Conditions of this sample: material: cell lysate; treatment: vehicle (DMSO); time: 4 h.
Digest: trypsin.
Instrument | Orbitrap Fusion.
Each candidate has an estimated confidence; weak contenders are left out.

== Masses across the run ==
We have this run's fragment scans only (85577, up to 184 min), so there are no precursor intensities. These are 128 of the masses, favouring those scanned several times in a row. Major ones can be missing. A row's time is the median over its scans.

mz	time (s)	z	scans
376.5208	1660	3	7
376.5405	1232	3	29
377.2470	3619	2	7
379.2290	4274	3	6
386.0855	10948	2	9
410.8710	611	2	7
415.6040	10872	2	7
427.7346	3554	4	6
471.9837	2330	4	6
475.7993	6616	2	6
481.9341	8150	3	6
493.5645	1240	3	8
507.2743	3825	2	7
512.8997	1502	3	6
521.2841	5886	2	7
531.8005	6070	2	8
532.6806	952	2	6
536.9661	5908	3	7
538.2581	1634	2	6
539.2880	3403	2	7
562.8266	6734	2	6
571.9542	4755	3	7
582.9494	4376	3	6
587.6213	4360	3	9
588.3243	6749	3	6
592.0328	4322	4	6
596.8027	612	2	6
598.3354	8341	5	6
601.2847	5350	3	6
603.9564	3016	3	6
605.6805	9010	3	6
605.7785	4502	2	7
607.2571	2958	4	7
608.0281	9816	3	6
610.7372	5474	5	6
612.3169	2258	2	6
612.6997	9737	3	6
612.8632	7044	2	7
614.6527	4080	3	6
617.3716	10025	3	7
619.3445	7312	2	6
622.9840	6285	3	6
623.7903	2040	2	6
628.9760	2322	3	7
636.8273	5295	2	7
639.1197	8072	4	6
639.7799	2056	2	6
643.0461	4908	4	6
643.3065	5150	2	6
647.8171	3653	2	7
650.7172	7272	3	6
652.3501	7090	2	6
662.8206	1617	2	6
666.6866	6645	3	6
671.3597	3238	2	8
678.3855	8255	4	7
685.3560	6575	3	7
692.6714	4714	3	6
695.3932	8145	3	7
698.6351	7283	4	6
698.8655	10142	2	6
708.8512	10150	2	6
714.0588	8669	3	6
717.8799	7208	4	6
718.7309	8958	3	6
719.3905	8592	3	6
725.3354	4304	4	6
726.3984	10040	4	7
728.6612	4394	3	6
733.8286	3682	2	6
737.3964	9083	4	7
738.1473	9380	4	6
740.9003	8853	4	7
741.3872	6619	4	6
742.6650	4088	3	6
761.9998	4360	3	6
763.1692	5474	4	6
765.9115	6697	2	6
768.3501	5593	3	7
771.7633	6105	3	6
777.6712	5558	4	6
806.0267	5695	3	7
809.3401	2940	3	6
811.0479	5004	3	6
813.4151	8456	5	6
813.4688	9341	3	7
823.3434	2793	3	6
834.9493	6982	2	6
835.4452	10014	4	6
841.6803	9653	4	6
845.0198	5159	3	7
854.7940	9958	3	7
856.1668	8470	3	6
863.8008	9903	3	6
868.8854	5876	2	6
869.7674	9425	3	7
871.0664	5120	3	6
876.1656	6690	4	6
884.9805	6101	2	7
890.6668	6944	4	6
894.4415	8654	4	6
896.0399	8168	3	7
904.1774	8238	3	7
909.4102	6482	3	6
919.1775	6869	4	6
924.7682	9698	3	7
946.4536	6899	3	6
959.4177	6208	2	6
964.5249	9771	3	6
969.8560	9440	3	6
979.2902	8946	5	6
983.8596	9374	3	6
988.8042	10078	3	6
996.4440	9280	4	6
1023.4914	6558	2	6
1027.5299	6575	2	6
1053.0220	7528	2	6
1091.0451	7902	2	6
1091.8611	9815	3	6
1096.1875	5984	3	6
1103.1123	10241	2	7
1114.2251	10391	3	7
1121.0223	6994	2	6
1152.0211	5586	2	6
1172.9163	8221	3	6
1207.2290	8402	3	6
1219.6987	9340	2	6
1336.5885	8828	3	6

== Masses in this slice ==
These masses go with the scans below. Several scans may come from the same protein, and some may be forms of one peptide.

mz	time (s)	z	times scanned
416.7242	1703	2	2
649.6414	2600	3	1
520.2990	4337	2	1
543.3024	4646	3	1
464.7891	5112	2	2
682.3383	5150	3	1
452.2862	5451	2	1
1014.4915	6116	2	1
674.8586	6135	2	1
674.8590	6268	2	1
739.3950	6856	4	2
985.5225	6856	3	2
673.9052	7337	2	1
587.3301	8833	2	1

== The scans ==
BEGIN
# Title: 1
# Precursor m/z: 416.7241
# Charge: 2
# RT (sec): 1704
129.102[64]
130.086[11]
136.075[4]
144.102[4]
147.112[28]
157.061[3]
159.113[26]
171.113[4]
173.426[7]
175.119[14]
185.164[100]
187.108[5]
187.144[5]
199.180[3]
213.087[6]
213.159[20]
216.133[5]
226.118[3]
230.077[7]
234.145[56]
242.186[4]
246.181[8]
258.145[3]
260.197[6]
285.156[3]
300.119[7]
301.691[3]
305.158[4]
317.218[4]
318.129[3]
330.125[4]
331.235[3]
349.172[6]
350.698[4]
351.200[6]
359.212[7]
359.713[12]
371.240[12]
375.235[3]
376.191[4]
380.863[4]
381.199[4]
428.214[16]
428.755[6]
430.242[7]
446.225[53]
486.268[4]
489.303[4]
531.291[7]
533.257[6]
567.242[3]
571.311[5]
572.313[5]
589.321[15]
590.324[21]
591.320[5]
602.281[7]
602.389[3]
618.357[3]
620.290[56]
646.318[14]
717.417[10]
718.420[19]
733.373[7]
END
Candidates, best first:
1. KDEEALK	0.30
2. DLSGEALK	0.25
The evidence is split between these peptides.
Protein: DUF5717 domain-containing protein (CLOSTASPAR_03020, C0D183, [Clostridium] asparagiforme), if the peptide is right
Annotation under the best match:
y1: 147.11
y2: 260.20
y3: 331.24
y5: 589.32
y1-H2O: 129.10
y1-NH3: 130.09
y2-H2O: 242.19
y5-H2O: 571.31
b2-H2O: 226.12
a2: 216.13

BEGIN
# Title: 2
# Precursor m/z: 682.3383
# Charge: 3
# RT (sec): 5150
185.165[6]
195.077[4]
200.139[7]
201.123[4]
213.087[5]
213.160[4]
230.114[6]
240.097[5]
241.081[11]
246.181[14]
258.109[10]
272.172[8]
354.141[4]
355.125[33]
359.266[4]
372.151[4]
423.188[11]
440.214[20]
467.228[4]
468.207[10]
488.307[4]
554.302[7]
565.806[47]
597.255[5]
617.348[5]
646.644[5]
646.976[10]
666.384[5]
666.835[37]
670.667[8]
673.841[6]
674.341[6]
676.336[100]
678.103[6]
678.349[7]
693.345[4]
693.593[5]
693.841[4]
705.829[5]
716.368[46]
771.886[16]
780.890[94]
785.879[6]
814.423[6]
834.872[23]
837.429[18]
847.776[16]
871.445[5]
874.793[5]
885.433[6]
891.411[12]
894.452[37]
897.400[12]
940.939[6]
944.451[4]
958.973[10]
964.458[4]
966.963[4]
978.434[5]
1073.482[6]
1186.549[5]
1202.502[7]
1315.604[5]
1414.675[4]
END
Candidates, best first:
1. QENIEVSDERLDEEIVK	0.99
Protein: Trigger factor (tig, C0D191, [Clostridium] asparagiforme)
Annotation:
y2: 246.18
y3: 359.27
y4: 488.31
y5: 617.35
y9++: 565.81
y11++: 666.84
y12++: 716.37
y13++: 780.89
y14++: 837.43
y15++: 894.45
y16++: 958.97
b2: 258.11
b3: 372.15
y13-H2O++: 771.89
b2-H2O: 240.10
b2-NH3: 241.08
b3-H2O: 354.14
b3-NH3: 355.13
b4-H2O: 467.23
b4-NH3: 468.21
b5-NH3: 597.26
b8-H2O: 897.40
b12-H2O++: 705.83
b14-H2O++: 834.87
b15-H2O++: 891.41
b16-H2O++: 940.94
a2: 230.11
precursor-H2O+++: 676.34
IV-CO internal: 185.17
IV internal: 213.16

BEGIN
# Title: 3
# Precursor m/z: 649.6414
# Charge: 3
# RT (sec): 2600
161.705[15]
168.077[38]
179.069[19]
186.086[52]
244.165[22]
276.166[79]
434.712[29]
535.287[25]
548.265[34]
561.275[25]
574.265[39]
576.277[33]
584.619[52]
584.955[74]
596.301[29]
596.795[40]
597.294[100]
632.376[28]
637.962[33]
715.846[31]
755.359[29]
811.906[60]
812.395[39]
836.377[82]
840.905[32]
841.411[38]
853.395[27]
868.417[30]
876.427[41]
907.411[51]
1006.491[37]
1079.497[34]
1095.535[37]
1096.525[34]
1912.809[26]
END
Candidates, best first: unassigned

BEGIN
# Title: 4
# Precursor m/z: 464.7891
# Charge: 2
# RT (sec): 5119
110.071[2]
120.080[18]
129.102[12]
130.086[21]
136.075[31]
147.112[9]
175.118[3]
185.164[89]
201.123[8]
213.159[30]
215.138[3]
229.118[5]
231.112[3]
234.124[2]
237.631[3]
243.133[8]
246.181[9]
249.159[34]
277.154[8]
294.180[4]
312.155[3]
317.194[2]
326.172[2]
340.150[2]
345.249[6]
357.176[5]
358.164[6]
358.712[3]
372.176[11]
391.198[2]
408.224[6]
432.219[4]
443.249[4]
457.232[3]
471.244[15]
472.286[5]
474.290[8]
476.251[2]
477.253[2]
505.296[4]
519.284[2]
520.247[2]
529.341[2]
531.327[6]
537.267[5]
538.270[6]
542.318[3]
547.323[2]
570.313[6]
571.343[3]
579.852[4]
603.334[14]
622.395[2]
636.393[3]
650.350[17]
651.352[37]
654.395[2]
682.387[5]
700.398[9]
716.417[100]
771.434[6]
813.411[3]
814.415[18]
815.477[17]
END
Candidates, best first:
1. LVLEEVVK	0.99
Protein: Trigger factor (tig, C0D191, [Clostridium] asparagiforme)
Annotation:
y1: 147.11
y2: 246.18
y3: 345.25
y4: 474.29
y5: 603.33
y6: 716.42
y6++: 358.71
b2: 213.16
y1-H2O: 129.10
y1-NH3: 130.09
a2: 185.16
EV-CO internal: 201.12
LE-CO internal: 215.14
EV internal: 229.12
LE internal: 243.13
LEE internal: 372.18
EEVV internal: 457.23
VLEE internal: 471.24

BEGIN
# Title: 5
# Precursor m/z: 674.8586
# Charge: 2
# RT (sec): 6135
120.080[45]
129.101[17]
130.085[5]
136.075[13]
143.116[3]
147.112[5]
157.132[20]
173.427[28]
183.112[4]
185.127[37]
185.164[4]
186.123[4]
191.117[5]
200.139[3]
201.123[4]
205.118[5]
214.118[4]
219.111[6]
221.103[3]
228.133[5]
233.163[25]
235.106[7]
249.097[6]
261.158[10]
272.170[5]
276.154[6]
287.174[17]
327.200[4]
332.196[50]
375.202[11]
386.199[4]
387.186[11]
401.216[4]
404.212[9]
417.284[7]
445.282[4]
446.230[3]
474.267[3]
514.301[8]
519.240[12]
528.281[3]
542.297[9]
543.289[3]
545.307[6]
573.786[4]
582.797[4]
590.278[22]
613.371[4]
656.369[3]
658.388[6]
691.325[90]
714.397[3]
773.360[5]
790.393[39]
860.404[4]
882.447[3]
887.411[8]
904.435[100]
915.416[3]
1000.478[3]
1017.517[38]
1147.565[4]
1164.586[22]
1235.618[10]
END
Candidates, best first:
1. FALLNQMGAAQGK	0.98
Protein: DUF5717 domain-containing protein (CLOSTASPAR_03020, C0D183, [Clostridium] asparagiforme)
Annotation:
y1: 147.11
y5: 474.27
y8: 790.39
y9: 904.44
b2: 219.11
b3: 332.20
b4: 445.28
b10: 1017.52
y1-H2O: 129.10
y1-NH3: 130.09
y2-H2O: 186.12
y4-NH3: 386.20
y8-NH3: 773.36
y8-NH3++: 387.19
y9-NH3: 887.41
b5-NH3: 542.30
b10-NH3: 1000.48
a2: 191.12
a4: 417.28
AL-CO internal: 157.13
AL internal: 185.13
LN-CO internal: 200.14
LN internal: 228.13
Imm-F: 120.08

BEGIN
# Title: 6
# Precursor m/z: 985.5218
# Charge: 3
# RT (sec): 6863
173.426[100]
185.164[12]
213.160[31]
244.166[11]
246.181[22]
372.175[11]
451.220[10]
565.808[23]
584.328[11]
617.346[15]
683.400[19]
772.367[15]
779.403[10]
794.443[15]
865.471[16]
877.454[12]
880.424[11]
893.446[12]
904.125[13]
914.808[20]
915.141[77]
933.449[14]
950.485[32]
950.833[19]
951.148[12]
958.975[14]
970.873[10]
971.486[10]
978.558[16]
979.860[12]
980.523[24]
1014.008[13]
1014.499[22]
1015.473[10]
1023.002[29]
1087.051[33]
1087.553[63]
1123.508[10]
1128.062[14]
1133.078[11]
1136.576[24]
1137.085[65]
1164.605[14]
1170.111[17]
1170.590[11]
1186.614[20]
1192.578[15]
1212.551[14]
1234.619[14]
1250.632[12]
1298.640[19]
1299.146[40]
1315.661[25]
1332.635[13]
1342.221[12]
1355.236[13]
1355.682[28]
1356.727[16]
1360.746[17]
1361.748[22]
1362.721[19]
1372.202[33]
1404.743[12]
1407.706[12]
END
Compared with scan 2, the neutral mass is about 909.55 Da heavier. Shared peaks include that scan's y2, y5, y9++ and y16++.
Candidates, best first:
1. LVLEEVVKQENIEVSDERLDEEIVK	0.99
Protein: Trigger factor (tig, C0D191, [Clostridium] asparagiforme)
Annotation:
y2: 246.18
y5: 617.35
y9++: 565.81
y16++: 958.98
y17++: 1023.00
y18++: 1087.05
y19++: 1136.58
y21++: 1250.63
y23+++: 914.81
b2: 213.16
b5: 584.33
b6: 683.40
b22++: 1298.64
b24++: 1404.74
y11-NH3: 1315.66
y13-NH3++: 772.37
y17-H2O++: 1014.01
y17-NH3++: 1014.50
y19-NH3++: 1128.06
y23-H2O++: 1362.72
a2: 185.16
precursor-NH3+++: 979.86
LEE internal: 372.18
y18++ M+1: 1087.55
y19++ M+1: 1137.09
b22++ M+1: 1299.15

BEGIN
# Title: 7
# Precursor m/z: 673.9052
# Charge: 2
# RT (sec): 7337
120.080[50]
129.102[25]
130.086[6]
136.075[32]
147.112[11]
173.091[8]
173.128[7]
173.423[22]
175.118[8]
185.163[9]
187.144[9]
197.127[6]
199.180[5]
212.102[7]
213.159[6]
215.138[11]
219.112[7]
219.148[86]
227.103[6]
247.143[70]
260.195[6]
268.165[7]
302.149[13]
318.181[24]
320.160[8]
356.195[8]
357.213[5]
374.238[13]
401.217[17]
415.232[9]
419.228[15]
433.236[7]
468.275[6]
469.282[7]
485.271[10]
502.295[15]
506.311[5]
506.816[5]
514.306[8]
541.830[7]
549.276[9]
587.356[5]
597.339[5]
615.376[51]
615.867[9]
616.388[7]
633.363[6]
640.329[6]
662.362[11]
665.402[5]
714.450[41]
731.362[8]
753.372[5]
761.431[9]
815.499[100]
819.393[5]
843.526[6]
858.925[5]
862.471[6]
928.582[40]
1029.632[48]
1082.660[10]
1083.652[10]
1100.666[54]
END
Candidates, best first:
1. VFATLTVLQNLK	0.99
Protein: ATP-binding cassette domain-containing protein (ABID13_001540, A0A3E2VFN8, Enterocloster citroniae)
Annotation:
y1: 147.11
y2: 260.20
y3: 374.24
y4: 502.30
y5: 615.38
y6: 714.45
y7: 815.50
y8: 928.58
y9: 1029.63
y10: 1100.67
b2: 247.14
b3: 318.18
b4: 419.23
b6: 633.36
y1-H2O: 129.10
y1-NH3: 130.09
y3-NH3: 357.21
y4-NH3: 485.27
y9-H2O++: 506.31
y10-H2O: 1082.66
y10-NH3: 1083.65
y10-H2O++: 541.83
b4-H2O: 401.22
b5-H2O: 514.31
a2: 219.15
precursor-NH3++: 665.40
AT internal: 173.09
VL-CO internal: 185.16
TL-CO internal: 187.14
TL-H2O internal: 197.13
VL internal: 213.16
TL internal: 215.14
FA internal: 219.11
FAT-H2O internal: 302.15
FAT internal: 320.16
LQN internal: 356.20
Imm-F: 120.08
y9-H2O++ M+1: 506.82

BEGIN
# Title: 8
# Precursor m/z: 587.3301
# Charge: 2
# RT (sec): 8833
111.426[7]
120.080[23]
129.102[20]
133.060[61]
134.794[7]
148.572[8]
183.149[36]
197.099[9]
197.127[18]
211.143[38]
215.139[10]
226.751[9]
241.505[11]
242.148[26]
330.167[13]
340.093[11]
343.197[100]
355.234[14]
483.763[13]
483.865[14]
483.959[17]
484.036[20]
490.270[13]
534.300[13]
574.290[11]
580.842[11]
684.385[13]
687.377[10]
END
Candidates, best first:
1. AAVLSELFPIN	0.85
Protein: DUF5717 domain-containing protein (CLOSTASPAR_03020, C0D183, [Clostridium] asparagiforme)
Annotation:
y1: 133.06
y3: 343.20
y4: 490.27
b3: 242.15
b4: 355.23
b7: 684.39
PI-CO internal: 183.15
PI internal: 211.14
LSE internal: 330.17
Imm-F: 120.08

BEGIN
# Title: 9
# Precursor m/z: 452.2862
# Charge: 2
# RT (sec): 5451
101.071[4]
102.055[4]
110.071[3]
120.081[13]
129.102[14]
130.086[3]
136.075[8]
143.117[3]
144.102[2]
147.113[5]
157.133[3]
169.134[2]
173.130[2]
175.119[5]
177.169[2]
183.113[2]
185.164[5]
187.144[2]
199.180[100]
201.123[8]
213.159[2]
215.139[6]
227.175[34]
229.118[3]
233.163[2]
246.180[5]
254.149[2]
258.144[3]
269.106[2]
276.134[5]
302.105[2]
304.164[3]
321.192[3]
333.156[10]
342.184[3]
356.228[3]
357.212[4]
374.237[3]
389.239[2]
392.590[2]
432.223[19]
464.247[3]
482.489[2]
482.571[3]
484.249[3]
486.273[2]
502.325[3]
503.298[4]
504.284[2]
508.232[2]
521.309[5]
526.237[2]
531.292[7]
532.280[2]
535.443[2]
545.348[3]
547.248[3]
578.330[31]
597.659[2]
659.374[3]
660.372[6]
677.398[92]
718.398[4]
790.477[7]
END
Candidates, best first:
1. LIVGFQVK	0.99
Protein: Histidine biosynthesis bifunctional protein HisIE (hisE, C0D0I0, [Clostridium] asparagiforme)
Annotation:
y1: 147.11
y2: 246.18
y3: 374.24
y4: 521.31
y5: 578.33
y6: 677.40
y7: 790.48
b2: 227.18
y1-H2O: 129.10
y1-NH3: 130.09
y3-H2O: 356.23
y3-NH3: 357.21
y4-H2O: 503.30
y4-NH3: 504.28
y6-NH3: 660.37
a2: 199.18
IV-CO internal: 185.16
IV internal: 213.16
FQ internal: 276.13
VGF internal: 304.16
GFQ internal: 333.16
VGFQ internal: 432.22
Imm-Q: 101.07
Imm-F: 120.08

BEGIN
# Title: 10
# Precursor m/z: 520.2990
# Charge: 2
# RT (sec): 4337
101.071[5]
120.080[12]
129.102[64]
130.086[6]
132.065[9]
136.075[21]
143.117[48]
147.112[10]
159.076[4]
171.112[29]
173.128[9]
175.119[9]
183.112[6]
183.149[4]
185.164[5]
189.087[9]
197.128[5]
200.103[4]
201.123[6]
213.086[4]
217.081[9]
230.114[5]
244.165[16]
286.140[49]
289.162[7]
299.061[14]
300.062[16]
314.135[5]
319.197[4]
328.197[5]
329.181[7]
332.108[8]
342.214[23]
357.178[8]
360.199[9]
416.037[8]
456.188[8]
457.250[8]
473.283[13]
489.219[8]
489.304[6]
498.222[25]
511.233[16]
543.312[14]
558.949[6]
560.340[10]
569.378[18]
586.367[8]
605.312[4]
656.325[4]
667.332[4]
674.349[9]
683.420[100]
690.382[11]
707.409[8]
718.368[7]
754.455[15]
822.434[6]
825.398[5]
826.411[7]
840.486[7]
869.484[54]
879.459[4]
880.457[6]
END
Candidates, best first:
1. AVDAPILAGGR	0.99
Protein: Histidine biosynthesis bifunctional protein HisIE (hisE, C0D0I0, [Clostridium] asparagiforme)
Annotation:
y1: 175.12
y3: 289.16
y4: 360.20
y5: 473.28
y6: 586.37
y7: 683.42
y7++: 342.21
y8: 754.46
y9: 869.48
b2: 171.11
b3: 286.14
b4: 357.18
a2: 143.12
a4: 329.18

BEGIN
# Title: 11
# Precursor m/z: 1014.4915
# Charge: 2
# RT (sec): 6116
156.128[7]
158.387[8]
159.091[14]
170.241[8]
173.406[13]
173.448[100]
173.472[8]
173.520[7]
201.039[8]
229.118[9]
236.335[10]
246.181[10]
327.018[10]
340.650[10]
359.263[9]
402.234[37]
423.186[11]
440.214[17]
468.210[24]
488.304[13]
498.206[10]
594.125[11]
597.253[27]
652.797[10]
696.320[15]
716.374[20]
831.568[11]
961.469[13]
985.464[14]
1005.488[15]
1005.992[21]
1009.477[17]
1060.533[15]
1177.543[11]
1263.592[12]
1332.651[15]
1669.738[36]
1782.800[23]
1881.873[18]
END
Against scan 2, the neutral mass is about 17.02 Da lighter. The peaks in common include that scan's y2, y3, y4 and y12++.
Candidates, best first:
1. [-17.0265]-QENIEVSDERLDEEIVK	0.90
Protein: Trigger factor (tig, C0D191, [Clostridium] asparagiforme)
Annotation:
y2: 246.18
y3: 359.26
y4: 488.30
y11: 1332.65
y12++: 716.37
b4: 468.21
b5: 597.25
b6: 696.32
b14: 1669.74
b15: 1782.80
b16: 1881.87
a4: 440.21
precursor-H2O++: 1005.49
precursor-NH3++: 1005.99

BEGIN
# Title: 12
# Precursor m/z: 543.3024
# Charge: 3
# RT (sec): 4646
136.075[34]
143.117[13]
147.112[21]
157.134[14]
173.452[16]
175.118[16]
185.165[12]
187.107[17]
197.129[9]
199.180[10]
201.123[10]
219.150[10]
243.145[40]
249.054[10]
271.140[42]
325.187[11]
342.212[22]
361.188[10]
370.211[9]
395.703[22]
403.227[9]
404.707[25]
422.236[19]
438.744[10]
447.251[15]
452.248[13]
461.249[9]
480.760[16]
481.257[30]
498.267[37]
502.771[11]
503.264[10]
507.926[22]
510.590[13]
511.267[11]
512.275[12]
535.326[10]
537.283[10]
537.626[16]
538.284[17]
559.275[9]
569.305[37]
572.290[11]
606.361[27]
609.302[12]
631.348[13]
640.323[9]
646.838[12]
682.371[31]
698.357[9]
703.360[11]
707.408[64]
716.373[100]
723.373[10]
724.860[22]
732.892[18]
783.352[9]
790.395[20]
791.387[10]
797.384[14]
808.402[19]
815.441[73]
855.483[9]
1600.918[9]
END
Candidates, best first:
1. AGHRPTTSITAIFGAK	0.90
Protein: Alpha-1,4 glucan phosphorylase (glgP, C0D834, [Clostridium] asparagiforme)
Annotation:
y1: 147.11
y4: 422.24
y5: 535.33
y6: 606.36
y7: 707.41
b7++: 361.19
b8: 808.40
b8++: 404.71
b9++: 461.25
y2-NH3: 201.12
b7-H2O: 703.36
b8-H2O: 790.40
b8-NH3: 791.39
b8-H2O++: 395.70
b9-H2O++: 452.25
b10-H2O++: 502.77
b10-NH3++: 503.26
b11-H2O++: 538.28
b15-NH3++: 732.89
precursor-NH3+++: 537.63

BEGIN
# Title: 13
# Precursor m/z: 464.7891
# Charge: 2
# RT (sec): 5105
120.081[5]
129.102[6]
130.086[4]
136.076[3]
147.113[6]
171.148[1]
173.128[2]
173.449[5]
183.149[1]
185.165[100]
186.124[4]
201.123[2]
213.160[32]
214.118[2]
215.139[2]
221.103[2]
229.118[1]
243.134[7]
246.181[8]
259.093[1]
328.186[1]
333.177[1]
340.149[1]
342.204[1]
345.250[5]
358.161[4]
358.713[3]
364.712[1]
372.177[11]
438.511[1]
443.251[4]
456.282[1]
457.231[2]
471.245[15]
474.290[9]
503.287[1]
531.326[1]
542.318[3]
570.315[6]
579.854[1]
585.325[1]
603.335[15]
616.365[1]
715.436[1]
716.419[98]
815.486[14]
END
Same precursor as scan 4 and at about the same time. Shared peaks include that scan's b2, y1, y2, y3, y4, y5, y6 and y6++.
Candidates, best first:
1. LVLEEVVK	0.99
Protein: Trigger factor (tig, C0D191, [Clostridium] asparagiforme)
Annotation:
y1: 147.11
y2: 246.18
y3: 345.25
y4: 474.29
y5: 603.34
y6: 716.42
y6++: 358.71
y7: 815.49
b2: 213.16
y1-H2O: 129.10
y1-NH3: 130.09
y4-H2O: 456.28
y5-H2O: 585.33
a2: 185.17
EV-CO internal: 201.12
LE-CO internal: 215.14
EV internal: 229.12
LE internal: 243.13
EE internal: 259.09
EVV internal: 328.19
EEV-H2O internal: 340.15
VLE internal: 342.20
EEV internal: 358.16
LEE internal: 372.18
EEVV internal: 457.23
VLEE internal: 471.25

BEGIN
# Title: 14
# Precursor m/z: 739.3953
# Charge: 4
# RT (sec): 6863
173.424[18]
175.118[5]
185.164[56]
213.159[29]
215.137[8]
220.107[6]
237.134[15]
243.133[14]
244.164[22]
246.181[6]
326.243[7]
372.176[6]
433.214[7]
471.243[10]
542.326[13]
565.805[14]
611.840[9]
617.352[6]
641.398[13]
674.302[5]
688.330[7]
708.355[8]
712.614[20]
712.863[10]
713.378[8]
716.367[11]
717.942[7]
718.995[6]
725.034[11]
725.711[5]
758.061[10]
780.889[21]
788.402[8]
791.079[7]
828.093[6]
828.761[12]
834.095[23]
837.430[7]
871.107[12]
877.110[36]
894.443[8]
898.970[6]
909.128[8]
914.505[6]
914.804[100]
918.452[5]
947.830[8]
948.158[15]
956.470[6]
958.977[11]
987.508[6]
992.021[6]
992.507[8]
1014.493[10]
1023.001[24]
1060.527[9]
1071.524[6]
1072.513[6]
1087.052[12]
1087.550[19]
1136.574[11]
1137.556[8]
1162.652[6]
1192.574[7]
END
Same neutral mass as scan 6, in a different charge state and at about the same time. Shared peaks include that scan's y2, y5, y9++, y16++, y17++, y18++, y19++ and y23+++.
Candidates, best first:
1. LVLEEVVKQENIEVSDERLDEEIVK	0.99
Protein: Trigger factor (tig, C0D191, [Clostridium] asparagiforme)
Annotation:
y2: 246.18
y5: 617.35
y9++: 565.81
y12++: 716.37
y13++: 780.89
y14++: 837.43
y15++: 894.44
y16++: 958.98
y17++: 1023.00
y18++: 1087.05
y18+++: 725.03
y19++: 1136.57
y19+++: 758.06
y20+++: 791.08
y21+++: 834.10
y22+++: 877.11
y23+++: 914.80
y24+++: 947.83
b2: 213.16
b3: 326.24
y17-NH3++: 1014.49
a2: 185.16
LE-CO internal: 215.14
LE internal: 243.13
LEE internal: 372.18
VLEE internal: 471.24
y24+++ M+1: 948.16
y18++ M+1: 1087.55

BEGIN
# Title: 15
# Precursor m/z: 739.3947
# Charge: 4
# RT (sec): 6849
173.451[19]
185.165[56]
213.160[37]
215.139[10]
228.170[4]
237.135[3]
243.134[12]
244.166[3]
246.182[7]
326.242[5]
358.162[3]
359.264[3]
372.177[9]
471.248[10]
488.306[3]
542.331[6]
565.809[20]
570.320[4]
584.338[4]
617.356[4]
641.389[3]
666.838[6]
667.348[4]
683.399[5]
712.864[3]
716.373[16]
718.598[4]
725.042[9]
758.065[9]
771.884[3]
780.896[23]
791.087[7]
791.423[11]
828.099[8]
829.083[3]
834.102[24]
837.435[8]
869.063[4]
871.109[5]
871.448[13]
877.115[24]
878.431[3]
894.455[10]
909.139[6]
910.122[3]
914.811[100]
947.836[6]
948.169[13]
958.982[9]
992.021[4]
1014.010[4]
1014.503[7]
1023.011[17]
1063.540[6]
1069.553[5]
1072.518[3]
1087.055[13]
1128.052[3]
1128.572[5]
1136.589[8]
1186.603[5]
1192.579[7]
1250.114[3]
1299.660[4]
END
The same precursor as scan 14 and at about the same time. Shared peaks include that scan's y18+++, y19++, y19+++, y20+++, y21+++, y22+++, y23+++ and y24+++.
Candidates, best first:
1. LVLEEVVKQENIEVSDERLDEEIVK	0.99
Protein: Trigger factor (tig, C0D191, [Clostridium] asparagiforme)
Annotation:
y2: 246.18
y3: 359.26
y4: 488.31
y5: 617.36
y9++: 565.81
y11++: 666.84
y12++: 716.37
y13++: 780.90
y14++: 837.44
y15++: 894.46
y16++: 958.98
y17++: 1023.01
y18++: 1087.06
y18+++: 725.04
y19++: 1136.59
y19+++: 758.07
y20+++: 791.09
y21+++: 834.10
y22+++: 877.12
y23+++: 914.81
y24+++: 947.84
b2: 213.16
b3: 326.24
b5: 584.34
b6: 683.40
y2-H2O: 228.17
y13-H2O++: 771.88
y17-H2O++: 1014.01
y17-NH3++: 1014.50
a2: 185.17
LE-CO internal: 215.14
LE internal: 243.13
EEV internal: 358.16
LEE internal: 372.18
VLEE internal: 471.25
y20+++ M+1: 791.42
y24+++ M+1: 948.17

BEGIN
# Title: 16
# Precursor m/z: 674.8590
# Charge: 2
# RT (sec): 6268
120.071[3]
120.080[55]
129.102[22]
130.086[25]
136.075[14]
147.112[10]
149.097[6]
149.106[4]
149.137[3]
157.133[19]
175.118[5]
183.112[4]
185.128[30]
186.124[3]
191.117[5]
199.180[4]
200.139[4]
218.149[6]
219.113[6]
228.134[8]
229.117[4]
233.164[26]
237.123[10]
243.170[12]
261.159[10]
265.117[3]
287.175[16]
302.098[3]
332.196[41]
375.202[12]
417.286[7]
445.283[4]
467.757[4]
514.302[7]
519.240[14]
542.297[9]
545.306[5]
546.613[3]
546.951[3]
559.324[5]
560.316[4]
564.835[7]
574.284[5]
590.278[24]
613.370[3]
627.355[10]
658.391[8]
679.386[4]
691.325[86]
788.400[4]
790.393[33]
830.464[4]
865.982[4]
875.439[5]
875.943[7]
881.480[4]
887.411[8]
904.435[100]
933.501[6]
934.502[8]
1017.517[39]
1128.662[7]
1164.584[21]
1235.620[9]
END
The same precursor as scan 5, but 2 min later. Shared peaks include that scan's b2, b3, b4, b10, y1, y8 and y9.
Candidates, best first:
1. FALLNQMGAAQGK	0.90
Protein: DUF5717 domain-containing protein (CLOSTASPAR_03020, C0D183, [Clostridium] asparagiforme)
Annotation:
y1: 147.11
y8: 790.39
y9: 904.44
b2: 219.11
b3: 332.20
b4: 445.28
b5: 559.32
b8: 875.44
b10: 1017.52
y1-H2O: 129.10
y1-NH3: 130.09
y2-H2O: 186.12
y9-NH3: 887.41
b5-NH3: 542.30
a2: 191.12
a4: 417.29
AL-CO internal: 157.13
AL internal: 185.13
LN-CO internal: 200.14
LN internal: 228.13
Imm-F: 120.08

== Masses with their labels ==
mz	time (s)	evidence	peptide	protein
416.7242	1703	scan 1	KDEEALK (only a guess)	DUF5717 domain-containing protein (C0D183), if the peptide is right
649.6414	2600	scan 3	unassigned	-
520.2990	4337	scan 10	AVDAPILAGGR	hisE
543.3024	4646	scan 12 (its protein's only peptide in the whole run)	AGHRPTTSITAIFGAK	glgP (rests on one peptide)
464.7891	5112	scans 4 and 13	LVLEEVVK	tig
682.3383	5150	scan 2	QENIEVSDERLDEEIVK	tig
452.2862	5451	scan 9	LIVGFQVK	hisE
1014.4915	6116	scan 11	[-17.0265]-QENIEVSDERLDEEIVK	tig
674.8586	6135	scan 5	FALLNQMGAAQGK	DUF5717 domain-containing protein (C0D183)
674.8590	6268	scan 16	FALLNQMGAAQGK	DUF5717 domain-containing protein (C0D183)
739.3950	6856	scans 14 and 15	LVLEEVVKQENIEVSDERLDEEIVK	tig
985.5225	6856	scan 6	LVLEEVVKQENIEVSDERLDEEIVK	tig
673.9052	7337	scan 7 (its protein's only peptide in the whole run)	VFATLTVLQNLK	ATP-binding cassette domain-containing protein (A0A3E2VFN8) (rests on one peptide)
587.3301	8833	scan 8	AAVLSELFPIN	DUF5717 domain-containing protein (C0D183)

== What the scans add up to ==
- Scans 2, 4, 6, 11, 13, 14 and 15: 3 peptides of Trigger factor (tig, C0D191, [Clostridium] asparagiforme). These scans cover residues 360-384 of its 428 residues.
- Scans 5, 8 and 16: 2 peptides of DUF5717 domain-containing protein (CLOSTASPAR_03020, C0D183, [Clostridium] asparagiforme). These scans cover residues 630-642 and 659-669 of its 669 residues. Scan 1 may belong here too.
- Scans 9 and 10: 2 peptides of Histidine biosynthesis bifunctional protein HisIE (hisE, C0D0I0, [Clostridium] asparagiforme). These scans cover residues 7-14 and 71-81 of its 432 residues.